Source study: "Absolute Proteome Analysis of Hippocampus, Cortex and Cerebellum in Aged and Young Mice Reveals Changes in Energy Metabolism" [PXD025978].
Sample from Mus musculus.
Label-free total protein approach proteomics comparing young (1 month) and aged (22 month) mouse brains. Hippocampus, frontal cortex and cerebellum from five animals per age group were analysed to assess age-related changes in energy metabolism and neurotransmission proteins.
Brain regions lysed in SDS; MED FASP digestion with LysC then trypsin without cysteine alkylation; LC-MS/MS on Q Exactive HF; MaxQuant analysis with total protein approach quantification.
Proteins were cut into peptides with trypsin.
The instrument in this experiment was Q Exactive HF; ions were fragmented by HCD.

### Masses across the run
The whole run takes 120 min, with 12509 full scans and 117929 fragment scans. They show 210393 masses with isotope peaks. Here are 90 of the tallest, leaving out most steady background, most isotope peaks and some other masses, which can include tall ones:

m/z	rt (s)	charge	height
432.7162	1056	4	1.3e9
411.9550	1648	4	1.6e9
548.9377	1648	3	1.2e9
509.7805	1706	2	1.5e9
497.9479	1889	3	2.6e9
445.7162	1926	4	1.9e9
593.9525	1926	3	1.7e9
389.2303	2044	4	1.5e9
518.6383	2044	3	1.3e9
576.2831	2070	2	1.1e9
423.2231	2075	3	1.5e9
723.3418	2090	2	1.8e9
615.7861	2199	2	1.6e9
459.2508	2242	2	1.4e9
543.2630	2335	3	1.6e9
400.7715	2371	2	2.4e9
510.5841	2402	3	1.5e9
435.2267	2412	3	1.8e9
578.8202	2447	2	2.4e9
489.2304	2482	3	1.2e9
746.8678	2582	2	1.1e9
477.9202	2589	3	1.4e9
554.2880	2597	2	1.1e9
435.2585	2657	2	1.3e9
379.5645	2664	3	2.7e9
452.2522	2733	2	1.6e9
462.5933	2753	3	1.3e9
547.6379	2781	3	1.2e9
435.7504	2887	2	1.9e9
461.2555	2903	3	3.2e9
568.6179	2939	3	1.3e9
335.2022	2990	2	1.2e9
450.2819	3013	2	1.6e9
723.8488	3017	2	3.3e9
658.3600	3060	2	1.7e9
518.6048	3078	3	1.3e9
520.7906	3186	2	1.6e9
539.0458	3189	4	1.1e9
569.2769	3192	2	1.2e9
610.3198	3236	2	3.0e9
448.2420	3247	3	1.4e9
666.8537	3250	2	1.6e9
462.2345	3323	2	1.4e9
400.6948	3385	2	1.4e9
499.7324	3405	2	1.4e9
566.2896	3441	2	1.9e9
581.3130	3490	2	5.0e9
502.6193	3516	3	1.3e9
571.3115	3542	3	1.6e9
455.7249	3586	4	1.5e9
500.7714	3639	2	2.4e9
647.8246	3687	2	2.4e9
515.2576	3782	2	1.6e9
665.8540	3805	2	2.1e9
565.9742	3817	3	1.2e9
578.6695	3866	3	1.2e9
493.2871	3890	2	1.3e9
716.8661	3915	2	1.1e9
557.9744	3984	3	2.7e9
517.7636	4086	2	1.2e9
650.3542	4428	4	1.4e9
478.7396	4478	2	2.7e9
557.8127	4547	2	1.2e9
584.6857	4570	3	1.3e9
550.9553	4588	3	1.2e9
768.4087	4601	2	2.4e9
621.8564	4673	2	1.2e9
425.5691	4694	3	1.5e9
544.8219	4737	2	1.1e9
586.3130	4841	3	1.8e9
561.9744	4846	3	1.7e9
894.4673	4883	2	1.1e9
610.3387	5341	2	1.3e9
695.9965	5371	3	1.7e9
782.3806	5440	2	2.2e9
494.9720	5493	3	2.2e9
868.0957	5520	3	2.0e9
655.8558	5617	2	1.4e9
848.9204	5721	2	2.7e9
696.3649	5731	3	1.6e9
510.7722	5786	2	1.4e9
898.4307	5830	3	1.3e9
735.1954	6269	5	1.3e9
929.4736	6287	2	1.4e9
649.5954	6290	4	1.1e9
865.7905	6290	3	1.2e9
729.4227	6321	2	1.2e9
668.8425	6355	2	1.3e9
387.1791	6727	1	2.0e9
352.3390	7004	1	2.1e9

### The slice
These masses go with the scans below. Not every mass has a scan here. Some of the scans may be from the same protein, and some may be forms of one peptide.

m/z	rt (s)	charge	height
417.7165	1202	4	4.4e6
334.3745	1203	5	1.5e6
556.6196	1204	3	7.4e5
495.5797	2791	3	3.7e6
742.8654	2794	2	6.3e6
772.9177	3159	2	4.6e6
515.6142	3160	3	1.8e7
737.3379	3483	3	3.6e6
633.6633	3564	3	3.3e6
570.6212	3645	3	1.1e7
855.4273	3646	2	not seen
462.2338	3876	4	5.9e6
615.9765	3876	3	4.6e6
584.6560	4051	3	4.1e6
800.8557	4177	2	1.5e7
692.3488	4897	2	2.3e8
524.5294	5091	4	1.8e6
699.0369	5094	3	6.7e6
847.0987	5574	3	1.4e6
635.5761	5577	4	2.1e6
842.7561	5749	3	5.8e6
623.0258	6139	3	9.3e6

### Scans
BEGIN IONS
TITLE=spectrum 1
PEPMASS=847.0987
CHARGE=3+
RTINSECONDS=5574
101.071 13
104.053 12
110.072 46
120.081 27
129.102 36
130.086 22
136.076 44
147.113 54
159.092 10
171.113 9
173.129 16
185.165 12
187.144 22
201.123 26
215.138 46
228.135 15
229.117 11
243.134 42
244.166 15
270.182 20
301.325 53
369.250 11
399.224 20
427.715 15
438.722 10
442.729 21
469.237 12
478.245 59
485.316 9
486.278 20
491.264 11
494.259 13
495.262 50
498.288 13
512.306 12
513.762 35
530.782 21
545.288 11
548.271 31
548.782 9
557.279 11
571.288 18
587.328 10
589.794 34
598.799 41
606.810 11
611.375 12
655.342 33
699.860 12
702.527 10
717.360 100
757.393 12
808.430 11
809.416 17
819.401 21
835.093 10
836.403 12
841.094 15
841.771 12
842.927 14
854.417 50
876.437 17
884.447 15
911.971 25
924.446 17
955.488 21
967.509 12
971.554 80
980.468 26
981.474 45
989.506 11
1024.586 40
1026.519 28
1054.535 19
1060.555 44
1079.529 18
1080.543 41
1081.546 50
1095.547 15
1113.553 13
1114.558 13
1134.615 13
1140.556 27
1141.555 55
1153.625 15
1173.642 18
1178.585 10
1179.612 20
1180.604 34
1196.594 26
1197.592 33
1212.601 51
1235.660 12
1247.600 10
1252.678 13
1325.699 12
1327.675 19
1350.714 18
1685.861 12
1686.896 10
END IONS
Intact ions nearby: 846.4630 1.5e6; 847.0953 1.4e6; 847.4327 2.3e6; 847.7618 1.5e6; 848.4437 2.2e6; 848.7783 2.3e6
Identified fragments:
101.07: Imm-Q
110.07: Imm-H
129.10: y1-18
130.09: y1-17
147.11: y1
187.14: int(TL-28)
201.12: a2
215.14: int(TL)
229.12: b2
427.72: y7^2
442.73: b8^2
469.24: b9-18^2
478.25: b9^2
491.26: y4
513.76: b10^2
548.27: b11-18^2
557.28: b11^2
571.29: y10^2
598.80: b12-18^2
606.81: y11^2
655.34: b13-18^2
699.86: b14^2
717.36: y6
757.39: y14^2
836.40: y7-18
841.09: parent-18^3
854.42: y7
884.45: b8
911.97: b18^2
955.49: b9
967.51: y8
1026.52: b10
1054.54: y9
1080.54: b21-17^2
1095.55: b11-18
1113.55: b11
1114.56: b11 M+1
1140.56: b22^2
1141.56: y10
1196.59: b12-18
1197.59: b12-17
1212.60: y11
1325.70: y12
1327.68: b13
1685.86: b17
Candidate peptides:
1. EVVRAAEEAASTLASSIHPEQCIK: 99%

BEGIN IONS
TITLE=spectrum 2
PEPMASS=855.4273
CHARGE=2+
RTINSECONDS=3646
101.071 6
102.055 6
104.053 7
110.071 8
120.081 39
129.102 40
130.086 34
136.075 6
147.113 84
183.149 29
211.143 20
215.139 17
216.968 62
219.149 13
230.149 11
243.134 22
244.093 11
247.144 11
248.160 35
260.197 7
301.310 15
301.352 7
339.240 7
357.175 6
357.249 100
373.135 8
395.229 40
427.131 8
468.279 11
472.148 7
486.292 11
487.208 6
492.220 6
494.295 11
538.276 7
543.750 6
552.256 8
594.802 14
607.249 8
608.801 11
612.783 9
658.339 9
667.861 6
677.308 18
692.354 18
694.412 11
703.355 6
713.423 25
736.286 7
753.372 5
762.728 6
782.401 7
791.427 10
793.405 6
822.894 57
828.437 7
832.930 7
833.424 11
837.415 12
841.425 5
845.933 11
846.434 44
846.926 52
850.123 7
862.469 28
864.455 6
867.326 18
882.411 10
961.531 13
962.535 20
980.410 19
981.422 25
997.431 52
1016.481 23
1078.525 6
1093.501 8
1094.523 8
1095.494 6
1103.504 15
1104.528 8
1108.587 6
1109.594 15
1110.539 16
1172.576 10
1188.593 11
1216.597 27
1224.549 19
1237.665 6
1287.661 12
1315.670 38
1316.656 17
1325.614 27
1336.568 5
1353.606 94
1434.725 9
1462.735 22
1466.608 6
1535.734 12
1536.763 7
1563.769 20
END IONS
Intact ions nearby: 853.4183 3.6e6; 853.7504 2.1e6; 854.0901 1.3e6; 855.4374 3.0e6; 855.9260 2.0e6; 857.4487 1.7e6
Identified fragments:
101.07: Imm-Q
102.06: Imm-E
120.08: Imm-F
129.10: y1-18
130.09: y1-17
147.11: y1
183.15: int(PI-28)
211.14: int(PI)
244.09: int(NE)
260.20: y2
339.24: y3-18
357.18: int(LNE)
357.25: y3
373.14: int(QED)
468.28: y4-18
486.29: y4
538.28: b4
612.78: b10^2
677.31: b11^2
713.42: y6
753.37: b6
828.44: y7
846.43: parent-18^2
846.93: parent-17^2
882.41: b7
980.41: b8-17
997.43: b8
1093.50: b9-17
1172.58: y10
1224.55: b10
1325.61: a11
1336.57: b11-17
1353.61: b11
Candidate peptides:
1. FSFRSQEDLNEPIK: 99%

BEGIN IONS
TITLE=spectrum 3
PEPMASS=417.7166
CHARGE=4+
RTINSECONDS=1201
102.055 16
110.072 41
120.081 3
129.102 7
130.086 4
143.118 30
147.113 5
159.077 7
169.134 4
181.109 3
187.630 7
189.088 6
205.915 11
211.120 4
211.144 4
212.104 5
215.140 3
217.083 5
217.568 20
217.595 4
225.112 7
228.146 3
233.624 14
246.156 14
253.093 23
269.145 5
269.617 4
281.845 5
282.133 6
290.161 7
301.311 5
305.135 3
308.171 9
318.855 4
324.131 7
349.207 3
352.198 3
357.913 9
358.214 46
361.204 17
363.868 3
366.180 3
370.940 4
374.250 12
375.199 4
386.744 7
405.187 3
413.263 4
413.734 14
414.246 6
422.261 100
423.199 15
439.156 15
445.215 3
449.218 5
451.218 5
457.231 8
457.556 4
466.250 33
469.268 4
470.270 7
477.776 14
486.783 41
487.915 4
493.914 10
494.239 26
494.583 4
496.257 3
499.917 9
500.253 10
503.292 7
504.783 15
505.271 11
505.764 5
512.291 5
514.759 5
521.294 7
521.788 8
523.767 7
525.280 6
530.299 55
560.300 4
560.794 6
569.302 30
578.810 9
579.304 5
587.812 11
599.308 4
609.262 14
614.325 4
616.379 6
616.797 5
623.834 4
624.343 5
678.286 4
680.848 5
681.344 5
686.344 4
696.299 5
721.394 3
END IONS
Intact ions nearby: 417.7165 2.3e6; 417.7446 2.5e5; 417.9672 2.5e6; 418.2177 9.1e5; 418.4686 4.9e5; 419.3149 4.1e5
Identified fragments:
102.06: Imm-E
110.07: Imm-H
129.10: y1-18
130.09: y1-17
143.12: a2
147.11: y1
187.63: y3^2
189.09: int(SE-28)
212.10: b4^2
217.08: int(SE)
228.15: int(AR)
253.09: int(HD)
281.85: y7^3
290.16: b3-18
305.14: b6^2
308.17: b3
324.13: int(HDA)
366.18: int(IHD)
374.25: y3
386.74: y6^2
405.19: b4-18
422.26: y7^2
423.20: b4
439.16: int(HDAD)
470.27: int(EARI)
477.78: y8-18^2
486.78: y8^2
494.24: b5
499.92: y13^3
500.25: y13^3 M+1
503.29: y4
521.29: y9-18^2
521.79: y9-17^2
530.30: y9^2
578.81: y10-18^2
579.30: y10-17^2
587.81: y10^2
609.26: b6
614.33: y11-18^2
616.38: y5
678.29: b7-18
680.85: y12^2
681.34: y12^2 M+1
696.30: b7
Candidate peptides:
1. GIHDADSEARIEARK: 99%

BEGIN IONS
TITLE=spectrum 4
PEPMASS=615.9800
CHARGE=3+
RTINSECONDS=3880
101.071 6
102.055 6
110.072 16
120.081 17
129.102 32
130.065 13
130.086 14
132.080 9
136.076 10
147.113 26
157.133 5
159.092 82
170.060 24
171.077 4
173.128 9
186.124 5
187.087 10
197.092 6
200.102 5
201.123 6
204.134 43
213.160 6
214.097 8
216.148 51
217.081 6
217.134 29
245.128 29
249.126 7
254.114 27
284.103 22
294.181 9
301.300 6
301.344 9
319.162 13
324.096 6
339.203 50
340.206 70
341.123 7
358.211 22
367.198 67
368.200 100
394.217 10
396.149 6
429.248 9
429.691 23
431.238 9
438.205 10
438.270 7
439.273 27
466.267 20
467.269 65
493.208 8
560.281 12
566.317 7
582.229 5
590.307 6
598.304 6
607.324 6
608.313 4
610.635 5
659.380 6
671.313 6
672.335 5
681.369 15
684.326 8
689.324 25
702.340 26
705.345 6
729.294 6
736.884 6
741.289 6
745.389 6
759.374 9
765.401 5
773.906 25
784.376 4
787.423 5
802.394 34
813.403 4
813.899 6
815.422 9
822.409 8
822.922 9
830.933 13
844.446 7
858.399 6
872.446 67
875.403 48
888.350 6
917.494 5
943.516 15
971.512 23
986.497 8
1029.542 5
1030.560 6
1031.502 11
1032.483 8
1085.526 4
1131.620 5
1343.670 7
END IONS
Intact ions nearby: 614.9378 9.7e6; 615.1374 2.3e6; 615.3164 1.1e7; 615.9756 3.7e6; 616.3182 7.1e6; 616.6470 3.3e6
Identified fragments:
102.06: Imm-E
110.07: Imm-H
120.08: Imm-F
129.10: y1-18
130.09: y1-17
147.11: y1
159.09: Imm-W
186.12: b3^2
294.18: y2
396.15: int(EEH)
429.69: y6-17^2
431.24: y3
438.21: y6^2
560.28: y4
582.23: int(WEEH)
671.31: y5-18
684.33: b6-18
689.32: y5
702.34: b6
815.42: b7
844.45: a8
858.40: y14-17^2
872.45: b8
875.40: y6
943.52: a9
971.51: b9
1031.50: y8
Candidate peptides:
1. ITREDSLGVWEEHFK: 90%

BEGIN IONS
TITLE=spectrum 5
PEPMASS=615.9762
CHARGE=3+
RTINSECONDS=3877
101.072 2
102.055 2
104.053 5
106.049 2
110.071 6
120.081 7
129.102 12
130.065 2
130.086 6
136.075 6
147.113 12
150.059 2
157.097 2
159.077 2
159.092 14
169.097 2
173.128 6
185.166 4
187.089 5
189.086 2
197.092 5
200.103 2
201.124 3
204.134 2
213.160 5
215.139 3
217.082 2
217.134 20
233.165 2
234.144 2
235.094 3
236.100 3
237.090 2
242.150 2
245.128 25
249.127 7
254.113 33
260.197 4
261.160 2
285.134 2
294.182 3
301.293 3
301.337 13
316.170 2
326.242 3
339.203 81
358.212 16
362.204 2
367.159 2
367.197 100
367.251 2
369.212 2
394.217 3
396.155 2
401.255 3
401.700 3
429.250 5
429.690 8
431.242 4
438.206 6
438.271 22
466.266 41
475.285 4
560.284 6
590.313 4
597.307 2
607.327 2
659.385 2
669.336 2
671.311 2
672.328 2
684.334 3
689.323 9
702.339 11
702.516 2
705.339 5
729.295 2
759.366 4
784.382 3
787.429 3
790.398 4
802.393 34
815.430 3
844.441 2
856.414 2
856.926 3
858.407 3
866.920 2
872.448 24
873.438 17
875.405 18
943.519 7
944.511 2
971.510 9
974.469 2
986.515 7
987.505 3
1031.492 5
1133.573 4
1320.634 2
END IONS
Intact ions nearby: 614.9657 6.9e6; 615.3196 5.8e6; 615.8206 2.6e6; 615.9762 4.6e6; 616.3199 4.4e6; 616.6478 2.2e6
The same precursor as scan 4 and at about the same time. Recurring here: scan 4's y1, y2, y3, y4, y5, y6, y6^2 and y8.
Identified fragments:
102.06: Imm-E
110.07: Imm-H
120.08: Imm-F
129.10: y1-18
130.09: y1-17
147.11: y1
159.09: Imm-W
215.14: b2
294.18: y2
429.69: y6-17^2
431.24: y3
438.21: y6^2
560.28: y4
597.31: b5-18
671.31: y5-18
684.33: b6-18
689.32: y5
702.34: b6
787.43: a7
815.43: b7
858.41: y14-17^2
866.92: y14^2
872.45: b8
875.41: y6
943.52: a9
971.51: b9
974.47: y7
1031.49: y8
Candidate peptides:
1. ITREDSLGVWEEHFK: 99%

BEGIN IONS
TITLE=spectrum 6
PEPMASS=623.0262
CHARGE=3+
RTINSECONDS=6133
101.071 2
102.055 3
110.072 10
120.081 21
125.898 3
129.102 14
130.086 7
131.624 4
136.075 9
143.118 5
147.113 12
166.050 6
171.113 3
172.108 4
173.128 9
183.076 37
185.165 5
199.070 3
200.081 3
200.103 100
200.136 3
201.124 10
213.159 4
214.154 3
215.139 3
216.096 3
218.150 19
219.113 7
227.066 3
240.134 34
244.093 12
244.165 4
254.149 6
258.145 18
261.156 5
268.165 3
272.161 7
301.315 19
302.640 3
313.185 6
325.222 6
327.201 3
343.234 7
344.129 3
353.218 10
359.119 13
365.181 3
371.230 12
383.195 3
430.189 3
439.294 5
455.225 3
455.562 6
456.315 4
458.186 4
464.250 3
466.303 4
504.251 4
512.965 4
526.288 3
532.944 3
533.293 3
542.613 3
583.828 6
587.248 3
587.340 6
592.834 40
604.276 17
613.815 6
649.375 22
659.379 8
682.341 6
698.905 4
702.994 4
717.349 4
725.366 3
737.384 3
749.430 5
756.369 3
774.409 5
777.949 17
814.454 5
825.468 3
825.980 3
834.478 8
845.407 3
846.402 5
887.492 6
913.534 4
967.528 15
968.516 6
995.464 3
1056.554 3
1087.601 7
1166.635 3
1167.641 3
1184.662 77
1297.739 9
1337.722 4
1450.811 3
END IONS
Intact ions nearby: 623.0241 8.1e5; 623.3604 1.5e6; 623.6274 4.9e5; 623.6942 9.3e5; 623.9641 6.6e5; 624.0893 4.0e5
Identified fragments:
101.07: Imm-Q
129.10: y1-18
130.09: y1-17
143.12: int(IG-28)
147.11: y1
171.11: int(IG)
172.11: a2
183.08: b2-17
185.17: int(VL-28)
200.10: b2
201.12: y2-17
213.16: int(VL)
218.15: y2
240.13: int(GTV-18)
244.09: int(GDA)
254.15: int(IGT-18)
258.15: int(GTV)
272.16: int(IGT)
313.19: b3
371.23: int(IGTV)
526.29: int(PSLID)
583.83: y11-18^2
592.83: y11^2
649.38: y12^2
659.38: y6
698.91: y13^2
749.43: y14^2
774.41: y7
777.95: y15^2
825.47: b16^2
825.98: y16-17^2
834.48: y16^2
887.49: y8
1087.60: y10
1166.64: y11-18
1167.64: y11-17
1184.66: y11
1297.74: y12
Candidate peptides:
1. AQIGTVLPSLIDRLGDAK: 99%

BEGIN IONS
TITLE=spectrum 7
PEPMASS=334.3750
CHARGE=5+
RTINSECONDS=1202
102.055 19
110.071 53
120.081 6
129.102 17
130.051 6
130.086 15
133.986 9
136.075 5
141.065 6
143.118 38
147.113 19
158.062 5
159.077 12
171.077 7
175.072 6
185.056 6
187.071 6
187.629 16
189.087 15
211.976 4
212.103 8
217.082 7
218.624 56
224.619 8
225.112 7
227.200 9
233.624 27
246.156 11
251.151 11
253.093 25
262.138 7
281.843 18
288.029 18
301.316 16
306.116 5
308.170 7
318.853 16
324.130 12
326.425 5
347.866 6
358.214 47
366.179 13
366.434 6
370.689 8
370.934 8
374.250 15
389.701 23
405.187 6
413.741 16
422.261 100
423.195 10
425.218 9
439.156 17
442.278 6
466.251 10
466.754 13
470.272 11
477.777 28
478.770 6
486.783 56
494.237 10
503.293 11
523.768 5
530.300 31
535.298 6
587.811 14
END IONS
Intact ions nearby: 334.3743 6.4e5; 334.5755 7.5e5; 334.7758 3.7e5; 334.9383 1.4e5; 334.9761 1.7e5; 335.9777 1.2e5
Same neutral mass as scan 3, in a different charge state and at about the same time. Recurring here: that scan's y3, y3^2, y4, y7^2, y7^3, y8^2, y9^2 and y10^2.
Identified fragments:
102.06: Imm-E
110.07: Imm-H
129.10: y1-18
130.09: y1-17
143.12: a2
147.11: y1
159.08: int(DA-28)
187.07: int(DA)
187.63: y3^2
189.09: int(SE-28)
212.10: b4^2
217.08: int(SE)
251.15: int(IH)
253.09: int(HD)
281.84: y7^3
308.17: b3
324.13: int(HDA)
366.18: int(IHD)
374.25: y3
405.19: b4-18
422.26: y7^2
423.20: b4
439.16: int(HDAD)
470.27: int(EARI)
477.78: y8-18^2
486.78: y8^2
494.24: b5
503.29: y4
530.30: y9^2
587.81: y10^2
Candidate peptides:
1. GIHDADSEARIEARK: 99%

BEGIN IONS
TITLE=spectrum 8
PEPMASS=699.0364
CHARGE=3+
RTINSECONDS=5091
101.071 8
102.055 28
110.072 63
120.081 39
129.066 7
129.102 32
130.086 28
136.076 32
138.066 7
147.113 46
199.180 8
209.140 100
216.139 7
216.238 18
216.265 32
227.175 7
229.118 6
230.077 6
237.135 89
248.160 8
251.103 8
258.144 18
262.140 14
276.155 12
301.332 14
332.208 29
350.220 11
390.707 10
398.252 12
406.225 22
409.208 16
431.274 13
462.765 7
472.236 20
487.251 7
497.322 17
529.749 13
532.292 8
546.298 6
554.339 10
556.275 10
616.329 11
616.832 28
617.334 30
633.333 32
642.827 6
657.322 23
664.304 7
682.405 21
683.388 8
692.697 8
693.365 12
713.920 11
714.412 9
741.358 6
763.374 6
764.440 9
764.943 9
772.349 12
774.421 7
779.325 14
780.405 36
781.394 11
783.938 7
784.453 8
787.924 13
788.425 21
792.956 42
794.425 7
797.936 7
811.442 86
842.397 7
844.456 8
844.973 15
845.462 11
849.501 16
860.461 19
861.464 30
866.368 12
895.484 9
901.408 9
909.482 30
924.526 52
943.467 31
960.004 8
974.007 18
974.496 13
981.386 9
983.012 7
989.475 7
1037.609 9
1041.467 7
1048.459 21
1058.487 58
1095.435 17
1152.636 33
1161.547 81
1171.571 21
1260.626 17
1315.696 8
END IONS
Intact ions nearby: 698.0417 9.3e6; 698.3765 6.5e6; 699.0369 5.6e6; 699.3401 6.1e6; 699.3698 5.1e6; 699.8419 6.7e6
Identified fragments:
101.07: Imm-Q
102.06: Imm-E
120.08: Imm-F
129.10: y1-18
130.09: y1-17
136.08: Imm-Y
147.11: y1
216.14: y3^2
258.14: y2-17
390.71: y6^2
398.25: b3
406.23: b7^2
431.27: y3
462.77: b8^2
472.24: y7^2
497.32: b4
529.75: y8^2
546.30: y4
554.34: b5
633.33: y5
642.83: y10^2
682.41: b6
693.37: parent-17^3
763.37: y6-17
780.41: y6
794.43: b7-17
811.44: b7
924.53: b8
943.47: y7
1037.61: b9
1041.47: y8-17
1058.49: y8
1152.64: b10
1171.57: y9
1315.70: b11
Candidate peptides:
1. RLQVGQELIDYFSDRQK: 99%
Further peaks fit a co-eluting peptide: HVLFEDTFFDK (2+, m/z 699.34): b2 237.14, y2 262.14, b3 350.22, y3 409.21, y4 556.28, y5 657.32, b6 741.36, y6 772.35, b8 989.48, y8 1048.46, y9 1161.55

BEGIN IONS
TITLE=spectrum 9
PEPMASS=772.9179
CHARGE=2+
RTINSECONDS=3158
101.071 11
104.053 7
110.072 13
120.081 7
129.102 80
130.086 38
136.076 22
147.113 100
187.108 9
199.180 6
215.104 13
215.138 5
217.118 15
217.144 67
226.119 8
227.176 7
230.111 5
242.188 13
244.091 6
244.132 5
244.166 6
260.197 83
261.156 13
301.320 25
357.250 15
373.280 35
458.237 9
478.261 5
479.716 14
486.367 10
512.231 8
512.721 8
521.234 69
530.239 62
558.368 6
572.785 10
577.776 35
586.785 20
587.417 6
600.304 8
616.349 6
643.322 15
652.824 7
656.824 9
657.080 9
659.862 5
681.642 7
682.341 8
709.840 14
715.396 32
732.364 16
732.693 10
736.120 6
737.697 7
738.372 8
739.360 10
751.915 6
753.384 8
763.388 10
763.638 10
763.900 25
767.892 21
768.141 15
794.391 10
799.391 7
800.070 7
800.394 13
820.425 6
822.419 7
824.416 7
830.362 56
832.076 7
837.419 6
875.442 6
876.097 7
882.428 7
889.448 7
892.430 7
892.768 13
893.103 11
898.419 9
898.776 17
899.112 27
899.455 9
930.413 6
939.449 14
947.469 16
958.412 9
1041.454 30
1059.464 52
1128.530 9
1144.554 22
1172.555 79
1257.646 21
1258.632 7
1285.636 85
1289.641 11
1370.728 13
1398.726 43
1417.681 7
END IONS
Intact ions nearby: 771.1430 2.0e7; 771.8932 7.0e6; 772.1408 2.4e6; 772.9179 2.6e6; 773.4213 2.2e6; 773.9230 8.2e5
Identified fragments:
101.07: Imm-Q
129.10: y1-18
130.09: y1-17
147.11: y1
187.11: int(SV)
199.18: int(LL-28)
215.14: int(TL)
227.18: int(LL)
242.19: y2-18
244.09: int(QD)
260.20: y2
373.28: y3
458.24: b4
479.72: b8^2
486.37: y4
521.23: b9-18^2
530.24: b9^2
577.78: b10-18^2
586.79: b10^2
587.42: y5
643.32: b11^2
715.40: y12^2
763.90: parent-18^2
830.36: b7
958.41: b8
1041.45: b9-18
1059.46: b9
1144.55: a10
1172.56: b10
1257.65: a11
1285.64: b11
1370.73: a12
1398.73: b12
Candidate peptides:
1. DSVREQDQTLLLK: 99%

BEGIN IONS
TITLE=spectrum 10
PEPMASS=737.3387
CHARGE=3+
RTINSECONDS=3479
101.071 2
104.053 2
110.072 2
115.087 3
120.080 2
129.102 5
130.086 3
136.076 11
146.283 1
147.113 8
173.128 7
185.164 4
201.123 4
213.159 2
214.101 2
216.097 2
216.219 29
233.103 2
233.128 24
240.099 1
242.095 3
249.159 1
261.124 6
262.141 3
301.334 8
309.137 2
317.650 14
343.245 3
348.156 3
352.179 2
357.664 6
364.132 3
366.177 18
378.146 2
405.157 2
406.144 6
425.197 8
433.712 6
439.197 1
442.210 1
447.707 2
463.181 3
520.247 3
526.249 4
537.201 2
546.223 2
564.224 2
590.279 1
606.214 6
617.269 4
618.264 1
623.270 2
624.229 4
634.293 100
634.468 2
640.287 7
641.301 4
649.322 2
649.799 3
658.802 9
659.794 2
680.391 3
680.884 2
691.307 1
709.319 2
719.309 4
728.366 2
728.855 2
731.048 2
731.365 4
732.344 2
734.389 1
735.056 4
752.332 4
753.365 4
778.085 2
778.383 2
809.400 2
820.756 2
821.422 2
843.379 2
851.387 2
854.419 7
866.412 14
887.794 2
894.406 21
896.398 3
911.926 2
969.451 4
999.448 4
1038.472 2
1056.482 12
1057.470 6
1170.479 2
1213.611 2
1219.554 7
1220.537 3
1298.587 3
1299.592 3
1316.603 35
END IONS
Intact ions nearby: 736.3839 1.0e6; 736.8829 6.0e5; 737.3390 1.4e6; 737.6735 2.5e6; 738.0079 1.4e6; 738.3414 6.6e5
Identified fragments:
129.10: y1-18
130.09: y1-17
136.08: Imm-Y
147.11: y1
216.10: int(NT)
233.13: int(PY-28)
261.12: int(PY)
262.14: y2
309.14: b5-17^2
317.65: b5^2
348.16: int(PYS)
357.66: b6-17^2
366.18: b6^2
425.20: y3
439.20: b7-17^2
447.71: b7^2
463.18: int(PYSD)
520.25: b4
526.25: y4
564.22: int(PYSDT)
617.27: b5-17
623.27: y5-17
634.29: b5
640.29: y5
649.80: y11-18^2
658.80: y11^2
753.37: y6
854.42: y7
866.41: a7
894.41: b7
969.45: y8
1038.47: y9-18
1056.48: y9
1219.55: y10
1298.59: y11-18
1299.59: y11-17
1316.60: y11
Candidate peptides:
1. AREYNPYPYSDTINTYDK: 99%

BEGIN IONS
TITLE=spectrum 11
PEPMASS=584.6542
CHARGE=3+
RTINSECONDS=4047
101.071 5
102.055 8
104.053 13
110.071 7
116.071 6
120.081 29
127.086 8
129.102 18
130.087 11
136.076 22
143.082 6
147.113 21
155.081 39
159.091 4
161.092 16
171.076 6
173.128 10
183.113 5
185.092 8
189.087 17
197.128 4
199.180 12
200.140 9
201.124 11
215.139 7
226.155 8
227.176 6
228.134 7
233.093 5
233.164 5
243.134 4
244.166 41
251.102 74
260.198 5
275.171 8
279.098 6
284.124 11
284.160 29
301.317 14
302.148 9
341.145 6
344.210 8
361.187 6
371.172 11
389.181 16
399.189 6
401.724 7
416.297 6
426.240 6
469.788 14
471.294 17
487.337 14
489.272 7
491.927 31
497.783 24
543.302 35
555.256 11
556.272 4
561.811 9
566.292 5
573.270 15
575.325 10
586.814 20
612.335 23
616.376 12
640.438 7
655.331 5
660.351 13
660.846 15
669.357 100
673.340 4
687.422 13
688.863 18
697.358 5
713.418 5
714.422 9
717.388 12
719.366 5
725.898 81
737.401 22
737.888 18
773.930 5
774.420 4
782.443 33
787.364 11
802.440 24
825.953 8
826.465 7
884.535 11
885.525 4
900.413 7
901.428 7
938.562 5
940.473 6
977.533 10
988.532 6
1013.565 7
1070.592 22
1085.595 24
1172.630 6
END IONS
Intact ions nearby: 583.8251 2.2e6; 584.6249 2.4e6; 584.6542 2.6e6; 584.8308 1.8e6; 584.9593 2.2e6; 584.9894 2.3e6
Identified fragments:
101.07: Imm-Q
120.08: Imm-F
161.09: a2
171.08: b2-18
189.09: b2
284.16: b3-18
302.15: int(FPG)
426.24: y4
489.27: y9-17^2
497.78: y9^2
561.81: y10^2
612.34: y11^2
660.35: y12-18^2
660.85: y12-17^2
669.36: y12^2
717.39: y13-17^2
725.90: y13^2
773.93: y14-17^2
782.44: y14^2
825.95: y15^2
977.53: y9-17
Candidate peptides:
1. TSLLNTQPPRAFPGPR: 99%

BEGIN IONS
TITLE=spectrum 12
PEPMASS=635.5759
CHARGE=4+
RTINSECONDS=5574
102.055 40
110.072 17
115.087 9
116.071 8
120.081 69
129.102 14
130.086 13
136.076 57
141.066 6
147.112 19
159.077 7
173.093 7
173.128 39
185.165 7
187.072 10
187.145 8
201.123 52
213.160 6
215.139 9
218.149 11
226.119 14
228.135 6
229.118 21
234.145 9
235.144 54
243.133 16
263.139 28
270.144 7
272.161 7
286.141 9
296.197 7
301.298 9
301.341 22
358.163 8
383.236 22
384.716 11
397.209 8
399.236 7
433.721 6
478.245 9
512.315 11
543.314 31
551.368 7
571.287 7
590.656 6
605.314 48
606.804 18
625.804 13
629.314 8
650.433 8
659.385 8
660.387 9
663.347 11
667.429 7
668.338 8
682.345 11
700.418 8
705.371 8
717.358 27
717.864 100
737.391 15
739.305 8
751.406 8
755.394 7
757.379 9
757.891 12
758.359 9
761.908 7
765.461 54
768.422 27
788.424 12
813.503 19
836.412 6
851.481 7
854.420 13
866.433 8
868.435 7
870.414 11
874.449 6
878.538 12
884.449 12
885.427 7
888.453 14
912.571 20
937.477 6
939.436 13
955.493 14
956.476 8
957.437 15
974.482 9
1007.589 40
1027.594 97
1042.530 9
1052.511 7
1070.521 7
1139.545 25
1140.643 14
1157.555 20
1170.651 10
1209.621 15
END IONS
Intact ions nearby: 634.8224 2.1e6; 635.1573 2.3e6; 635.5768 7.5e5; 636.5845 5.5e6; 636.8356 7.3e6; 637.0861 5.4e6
Same neutral mass as scan 1, at another charge and at about the same time. The peaks in common include scan 1's b8, b9^2, y1, y6, y7, y10^2, y11^2 and y14^2.
Identified fragments:
102.06: a1
110.07: Imm-H
129.10: y1-18
130.09: y1-17
147.11: y1
201.12: a2
229.12: b2
272.16: int(LAS)
433.72: b8-18^2
478.25: b9^2
571.29: y10^2
606.80: y11^2
663.35: y12^2
717.36: y6
737.39: b7-18
757.38: y14^2
836.41: y7-18
854.42: y7
866.43: b8-18
884.45: b8
937.48: b9-18
Candidate peptides:
1. EVVRAAEEAASTLASSIHPEQCIK: 90%

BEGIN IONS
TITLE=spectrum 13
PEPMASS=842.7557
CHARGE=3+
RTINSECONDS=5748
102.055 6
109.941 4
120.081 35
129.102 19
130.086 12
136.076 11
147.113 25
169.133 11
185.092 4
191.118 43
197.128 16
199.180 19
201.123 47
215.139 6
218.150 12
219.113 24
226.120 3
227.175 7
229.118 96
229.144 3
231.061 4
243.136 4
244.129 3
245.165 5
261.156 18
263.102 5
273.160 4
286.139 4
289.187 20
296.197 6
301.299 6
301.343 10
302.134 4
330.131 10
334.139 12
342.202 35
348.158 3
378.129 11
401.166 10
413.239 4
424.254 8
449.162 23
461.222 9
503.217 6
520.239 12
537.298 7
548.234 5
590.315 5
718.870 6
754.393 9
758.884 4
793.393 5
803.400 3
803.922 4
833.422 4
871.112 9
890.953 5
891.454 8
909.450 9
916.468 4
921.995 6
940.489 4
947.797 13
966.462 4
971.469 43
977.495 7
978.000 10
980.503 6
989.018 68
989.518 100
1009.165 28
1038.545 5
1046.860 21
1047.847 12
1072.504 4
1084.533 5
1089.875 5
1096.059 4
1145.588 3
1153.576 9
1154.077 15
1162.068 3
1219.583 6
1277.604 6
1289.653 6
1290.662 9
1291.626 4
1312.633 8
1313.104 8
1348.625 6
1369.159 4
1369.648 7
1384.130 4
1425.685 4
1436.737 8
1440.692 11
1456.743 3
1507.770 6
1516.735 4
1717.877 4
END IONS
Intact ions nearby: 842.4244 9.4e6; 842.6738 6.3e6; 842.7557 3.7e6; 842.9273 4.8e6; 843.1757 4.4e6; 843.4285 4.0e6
Identified fragments:
102.06: Imm-E
120.08: Imm-F
129.10: y1-18
130.09: y1-17
136.08: Imm-Y
147.11: y1
191.12: a2
219.11: b2
244.13: y2-17
261.16: y2
296.20: int(VPV)
330.13: int(DDV)
334.14: b3
378.13: int(FDD)
424.25: int(PVVQ)
449.16: b4
520.24: a5
548.23: b5
590.32: y5
890.95: y15^2
891.45: y15^2 M+1
940.49: y16^2
971.47: b9
980.50: y17-17^2
989.02: y17^2
989.52: y17^2 M+1
1038.55: y18^2
1096.06: y19^2
1153.58: y20^2
1154.08: y20^2 M+1
1440.69: y12
Candidate peptides:
1. AFDDVPVVQIYSSRDLEESINK picked at isotope +2: 99%

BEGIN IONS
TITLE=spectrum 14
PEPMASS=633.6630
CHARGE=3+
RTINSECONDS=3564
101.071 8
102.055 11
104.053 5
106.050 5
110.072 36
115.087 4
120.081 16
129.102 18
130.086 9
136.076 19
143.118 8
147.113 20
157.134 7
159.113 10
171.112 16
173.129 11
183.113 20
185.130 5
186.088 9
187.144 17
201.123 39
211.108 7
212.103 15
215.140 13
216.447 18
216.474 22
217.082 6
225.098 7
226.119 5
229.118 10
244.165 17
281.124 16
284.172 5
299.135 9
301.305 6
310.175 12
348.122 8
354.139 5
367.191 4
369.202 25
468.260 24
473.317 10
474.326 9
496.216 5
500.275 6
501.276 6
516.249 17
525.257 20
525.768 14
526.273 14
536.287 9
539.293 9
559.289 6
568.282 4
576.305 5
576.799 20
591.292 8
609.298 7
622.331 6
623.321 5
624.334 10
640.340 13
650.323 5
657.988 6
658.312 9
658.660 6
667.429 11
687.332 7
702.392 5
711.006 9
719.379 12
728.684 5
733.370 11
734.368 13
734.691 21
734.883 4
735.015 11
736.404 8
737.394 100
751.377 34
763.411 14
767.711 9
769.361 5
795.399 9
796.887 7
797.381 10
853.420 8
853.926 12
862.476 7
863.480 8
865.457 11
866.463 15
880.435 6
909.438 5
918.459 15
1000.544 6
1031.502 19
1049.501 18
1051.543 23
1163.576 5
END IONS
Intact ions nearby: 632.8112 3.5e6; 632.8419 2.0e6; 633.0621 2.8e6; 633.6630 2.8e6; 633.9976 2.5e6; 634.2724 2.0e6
Identified fragments:
101.07: Imm-Q
110.07: Imm-H
120.08: Imm-F
129.10: y1-18
130.09: y1-17
147.11: y1
226.12: y4-17^2
281.12: int(PNS-18)
284.17: y2
299.14: int(PNS)
369.20: y7^2
468.26: y4
526.27: y10^2
536.29: b5
539.29: y5
591.29: int(PTAPSH)
622.33: y6-18
623.32: b6
640.34: y6
719.38: y7-18
733.37: b7-18
737.39: y7
751.38: b7
795.40: y15-18^2
1031.50: b10-18
1049.50: b10
1051.54: y10
Candidate peptides:
1. PPPPFSQPNSIPTAPSHK: 99%

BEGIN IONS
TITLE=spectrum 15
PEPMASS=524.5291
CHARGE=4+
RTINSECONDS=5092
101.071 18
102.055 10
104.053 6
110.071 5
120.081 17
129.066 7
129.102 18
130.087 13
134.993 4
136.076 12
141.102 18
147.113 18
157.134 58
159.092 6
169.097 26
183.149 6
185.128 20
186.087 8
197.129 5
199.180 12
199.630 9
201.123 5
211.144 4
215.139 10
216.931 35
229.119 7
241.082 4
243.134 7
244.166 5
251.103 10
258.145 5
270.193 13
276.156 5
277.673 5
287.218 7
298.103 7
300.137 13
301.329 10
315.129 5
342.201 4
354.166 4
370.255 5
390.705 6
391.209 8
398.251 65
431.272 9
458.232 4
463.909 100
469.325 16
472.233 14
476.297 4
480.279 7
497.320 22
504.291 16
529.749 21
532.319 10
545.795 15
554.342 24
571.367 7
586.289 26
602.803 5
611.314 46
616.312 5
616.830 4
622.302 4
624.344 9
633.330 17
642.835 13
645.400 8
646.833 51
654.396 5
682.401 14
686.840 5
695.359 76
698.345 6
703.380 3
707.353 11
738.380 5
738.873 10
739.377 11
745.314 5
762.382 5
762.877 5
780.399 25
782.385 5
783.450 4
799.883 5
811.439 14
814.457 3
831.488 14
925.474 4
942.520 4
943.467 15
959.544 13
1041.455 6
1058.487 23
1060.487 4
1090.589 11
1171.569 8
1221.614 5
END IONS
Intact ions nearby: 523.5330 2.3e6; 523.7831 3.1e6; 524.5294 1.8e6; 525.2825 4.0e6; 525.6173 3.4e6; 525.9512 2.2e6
Same neutral mass as scan 8, in a different charge state and at about the same time. Recurring here: that scan's y6, y6^2, y7, y7^2, y8, y8^2, y9 and y10^2.
Identified fragments:
101.07: Imm-Q
102.06: Imm-E
120.08: Imm-F
129.10: y1-18
130.09: y1-17
136.08: Imm-Y
147.11: y1
199.63: b3^2
258.15: y2-17
270.19: b2
277.67: b5^2
315.13: int(GQE)
342.20: int(LID)
370.26: a3
390.71: y6^2
398.25: b3
431.27: y3
469.33: a4
472.23: y7^2
497.32: b4
529.75: y8^2
554.34: b5
586.29: y9^2
616.31: y5-17
633.33: y5
642.84: y10^2
682.40: b6
698.35: y11-18^2
707.35: y11^2
762.38: y6-18
762.88: y12-17^2
780.40: y6
783.45: a7
799.88: y13^2
811.44: b7
943.47: y7
1041.46: y8-17
1058.49: y8
1171.57: y9
Candidate peptides:
1. RLQVGQELIDYFSDRQK: 99%

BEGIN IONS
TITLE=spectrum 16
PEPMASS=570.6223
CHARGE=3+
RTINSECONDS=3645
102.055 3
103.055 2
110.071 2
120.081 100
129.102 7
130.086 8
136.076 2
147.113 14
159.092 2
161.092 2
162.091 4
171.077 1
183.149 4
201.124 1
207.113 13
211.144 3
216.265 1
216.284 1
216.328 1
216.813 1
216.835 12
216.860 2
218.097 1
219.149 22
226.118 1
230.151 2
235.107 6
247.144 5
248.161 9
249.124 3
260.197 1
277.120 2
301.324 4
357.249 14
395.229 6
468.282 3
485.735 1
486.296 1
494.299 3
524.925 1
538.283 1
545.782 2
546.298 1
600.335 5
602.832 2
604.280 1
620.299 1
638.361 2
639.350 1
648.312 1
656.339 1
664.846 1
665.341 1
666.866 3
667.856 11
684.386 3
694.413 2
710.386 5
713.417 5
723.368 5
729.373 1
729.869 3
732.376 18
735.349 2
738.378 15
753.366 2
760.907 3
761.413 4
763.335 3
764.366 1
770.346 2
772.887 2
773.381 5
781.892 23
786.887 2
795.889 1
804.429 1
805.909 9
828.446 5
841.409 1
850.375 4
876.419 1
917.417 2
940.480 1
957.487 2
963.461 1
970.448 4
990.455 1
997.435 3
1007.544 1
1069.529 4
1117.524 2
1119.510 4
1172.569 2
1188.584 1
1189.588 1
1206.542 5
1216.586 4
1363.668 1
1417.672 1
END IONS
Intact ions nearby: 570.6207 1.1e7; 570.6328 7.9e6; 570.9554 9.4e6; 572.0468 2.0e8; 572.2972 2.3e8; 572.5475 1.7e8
Same neutral mass as scan 2, at another charge and at about the same time. Shared peaks include that scan's b8, y1, y2, y3, y4, y6, y7 and y10.
Identified fragments:
102.06: Imm-E
120.08: Imm-F
129.10: y1-18
130.09: y1-17
147.11: y1
183.15: int(PI-28)
207.11: a2
211.14: int(PI)
235.11: b2
260.20: y2
357.25: y3
468.28: y4-18
486.30: y4
538.28: b4
600.34: y5
664.85: y11^2
665.34: y11^2 M+1
713.42: y6
729.37: y12-18^2
729.87: y12-17^2
735.35: b6-18
738.38: y12^2
753.37: b6
772.89: y13-18^2
781.89: y13^2
828.45: y7
957.49: y8
997.44: b8
1172.57: y10
1206.54: b10-18
Candidate peptides:
1. FSFRSQEDLNEPIK: 99%

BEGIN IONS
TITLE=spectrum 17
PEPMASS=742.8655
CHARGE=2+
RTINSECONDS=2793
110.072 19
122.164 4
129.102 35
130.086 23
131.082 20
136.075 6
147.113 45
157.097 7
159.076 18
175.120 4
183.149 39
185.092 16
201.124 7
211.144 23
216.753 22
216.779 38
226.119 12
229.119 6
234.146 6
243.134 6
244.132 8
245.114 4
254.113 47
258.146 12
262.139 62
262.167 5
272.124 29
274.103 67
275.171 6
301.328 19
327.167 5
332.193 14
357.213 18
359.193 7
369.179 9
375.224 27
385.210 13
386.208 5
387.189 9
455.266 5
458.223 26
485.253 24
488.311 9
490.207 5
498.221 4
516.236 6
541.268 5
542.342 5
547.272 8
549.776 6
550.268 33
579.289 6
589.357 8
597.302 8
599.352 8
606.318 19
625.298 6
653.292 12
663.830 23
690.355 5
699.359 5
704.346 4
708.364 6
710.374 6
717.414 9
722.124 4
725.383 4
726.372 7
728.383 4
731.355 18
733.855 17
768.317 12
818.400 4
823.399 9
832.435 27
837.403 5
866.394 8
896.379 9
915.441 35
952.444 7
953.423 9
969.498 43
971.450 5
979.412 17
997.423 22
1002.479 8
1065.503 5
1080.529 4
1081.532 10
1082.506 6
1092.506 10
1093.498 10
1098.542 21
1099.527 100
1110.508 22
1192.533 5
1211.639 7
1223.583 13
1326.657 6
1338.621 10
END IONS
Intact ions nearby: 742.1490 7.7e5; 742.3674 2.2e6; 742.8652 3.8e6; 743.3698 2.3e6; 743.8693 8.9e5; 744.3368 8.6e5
Identified fragments:
110.07: Imm-H
129.10: y1-18
130.09: y1-17
131.08: a2
147.11: y1
159.08: b2
201.12: int(DL-28)
229.12: int(DL)
243.13: int(LE)
244.13: y2-18
245.11: y2-17
262.14: y2
274.10: b3
357.21: y3-18
359.19: a4
369.18: b4-18
375.22: y3
387.19: b4
458.22: int(DQTL)
485.25: y8^2
488.31: y4
490.21: b9-18^2
498.22: b5-18
516.24: b5
541.27: y9-17^2
549.78: y9^2
589.36: y5
606.32: y10^2
625.30: a6
653.29: b6
663.83: y11^2
690.36: y12-18^2
699.36: y12^2
717.41: y6
733.86: parent-18^2
768.32: b7
832.44: y7
896.38: b8
969.50: y8
979.41: b9-18
997.42: b9
1080.53: y9-18
1081.53: y9-17
1082.51: a10
1092.51: b10-18
1098.54: y9
1110.51: b10
1211.64: y10
1223.58: b11
1326.66: y11
1338.62: b12
Candidate peptides:
1. SADLEHDQTLLDK: 99%

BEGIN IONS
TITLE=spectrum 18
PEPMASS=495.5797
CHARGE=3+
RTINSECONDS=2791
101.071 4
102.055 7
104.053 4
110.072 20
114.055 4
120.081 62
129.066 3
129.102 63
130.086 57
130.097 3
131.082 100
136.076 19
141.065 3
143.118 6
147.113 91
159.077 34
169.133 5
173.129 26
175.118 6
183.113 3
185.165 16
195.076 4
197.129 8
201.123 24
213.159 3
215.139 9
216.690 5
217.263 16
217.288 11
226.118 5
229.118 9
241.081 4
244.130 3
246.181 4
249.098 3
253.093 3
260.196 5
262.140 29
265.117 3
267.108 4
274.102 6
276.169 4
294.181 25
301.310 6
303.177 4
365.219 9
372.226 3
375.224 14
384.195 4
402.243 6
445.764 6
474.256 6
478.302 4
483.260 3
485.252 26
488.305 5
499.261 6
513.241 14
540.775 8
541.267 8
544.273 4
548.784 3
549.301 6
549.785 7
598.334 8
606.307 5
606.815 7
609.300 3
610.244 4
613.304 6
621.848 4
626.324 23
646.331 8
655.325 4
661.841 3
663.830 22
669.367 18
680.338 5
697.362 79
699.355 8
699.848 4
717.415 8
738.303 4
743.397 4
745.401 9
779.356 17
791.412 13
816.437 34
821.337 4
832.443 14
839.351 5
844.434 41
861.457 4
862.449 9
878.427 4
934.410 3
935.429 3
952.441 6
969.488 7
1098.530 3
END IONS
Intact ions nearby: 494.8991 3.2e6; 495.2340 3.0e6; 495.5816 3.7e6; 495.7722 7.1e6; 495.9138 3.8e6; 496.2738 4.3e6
The same neutral mass as scan 17, in a different charge state and at about the same time. The peaks in common include that scan's y7, y8, y8^2, y9, y9^2, y10^2, y11^2 and y12^2.
Identified fragments:
101.07: Imm-Q
102.06: Imm-E
110.07: Imm-H
129.10: y1-18
130.09: y1-17
131.08: a2
141.07: b2-18
147.11: y1
159.08: b2
244.13: y2-18
262.14: y2
274.10: b3
375.22: y3
485.25: y8^2
488.31: y4
540.78: y9-18^2
541.27: y9-17^2
549.79: y9^2
606.31: y10^2
655.33: y11-17^2
663.83: y11^2
699.36: y12^2
717.42: y6
832.44: y7
969.49: y8
1098.53: y9
Candidate peptides:
1. SADLEHDQTLLDK: 99%

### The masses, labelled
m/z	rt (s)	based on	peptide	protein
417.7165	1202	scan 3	GIHDADSEARIEARK	Clasp1
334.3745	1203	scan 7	GIHDADSEARIEARK	Clasp1
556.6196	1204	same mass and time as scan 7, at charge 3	GIHDADSEARIEARK	Clasp1
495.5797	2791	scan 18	SADLEHDQTLLDK	Clasp1
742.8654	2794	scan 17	SADLEHDQTLLDK	Clasp1
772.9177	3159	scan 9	DSVREQDQTLLLK	Clasp1
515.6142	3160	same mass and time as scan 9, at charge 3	DSVREQDQTLLLK	Clasp1
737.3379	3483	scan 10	AREYNPYPYSDTINTYDK	Clasp1
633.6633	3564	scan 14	PPPPFSQPNSIPTAPSHK	Clasp1
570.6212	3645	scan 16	FSFRSQEDLNEPIK	Clasp1
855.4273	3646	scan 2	FSFRSQEDLNEPIK	Clasp1
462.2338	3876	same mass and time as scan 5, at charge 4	ITREDSLGVWEEHFK	Clasp1
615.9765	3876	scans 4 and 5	ITREDSLGVWEEHFK	Clasp1
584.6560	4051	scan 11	TSLLNTQPPRAFPGPR	Clasp1
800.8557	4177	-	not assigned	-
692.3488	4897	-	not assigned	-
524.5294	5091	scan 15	RLQVGQELIDYFSDRQK	Clasp1
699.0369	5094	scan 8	RLQVGQELIDYFSDRQK	Clasp1
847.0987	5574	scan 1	EVVRAAEEAASTLASSIHPEQCIK	Clasp1
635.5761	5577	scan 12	EVVRAAEEAASTLASSIHPEQCIK	Clasp1
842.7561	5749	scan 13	AFDDVPVVQIYSSRDLEESINK picked at isotope +2	Clasp1
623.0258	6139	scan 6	AQIGTVLPSLIDRLGDAK	Clasp1

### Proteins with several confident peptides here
- Scans 1, 2, 3, 4, 5, 6, 7, 8, 9, 10, 11, 12, 13, 14, 15, 16, 17 and 18: 12 peptides of CLIP-associating protein 1 (Clasp1, Q80TV8). These scans cover residues 20-49, 87-117, 305-326, 494-508, 1135-1152, 1189-1202, 1242-1275, 1328-1342 and 1399-1422 of its 1535 residues.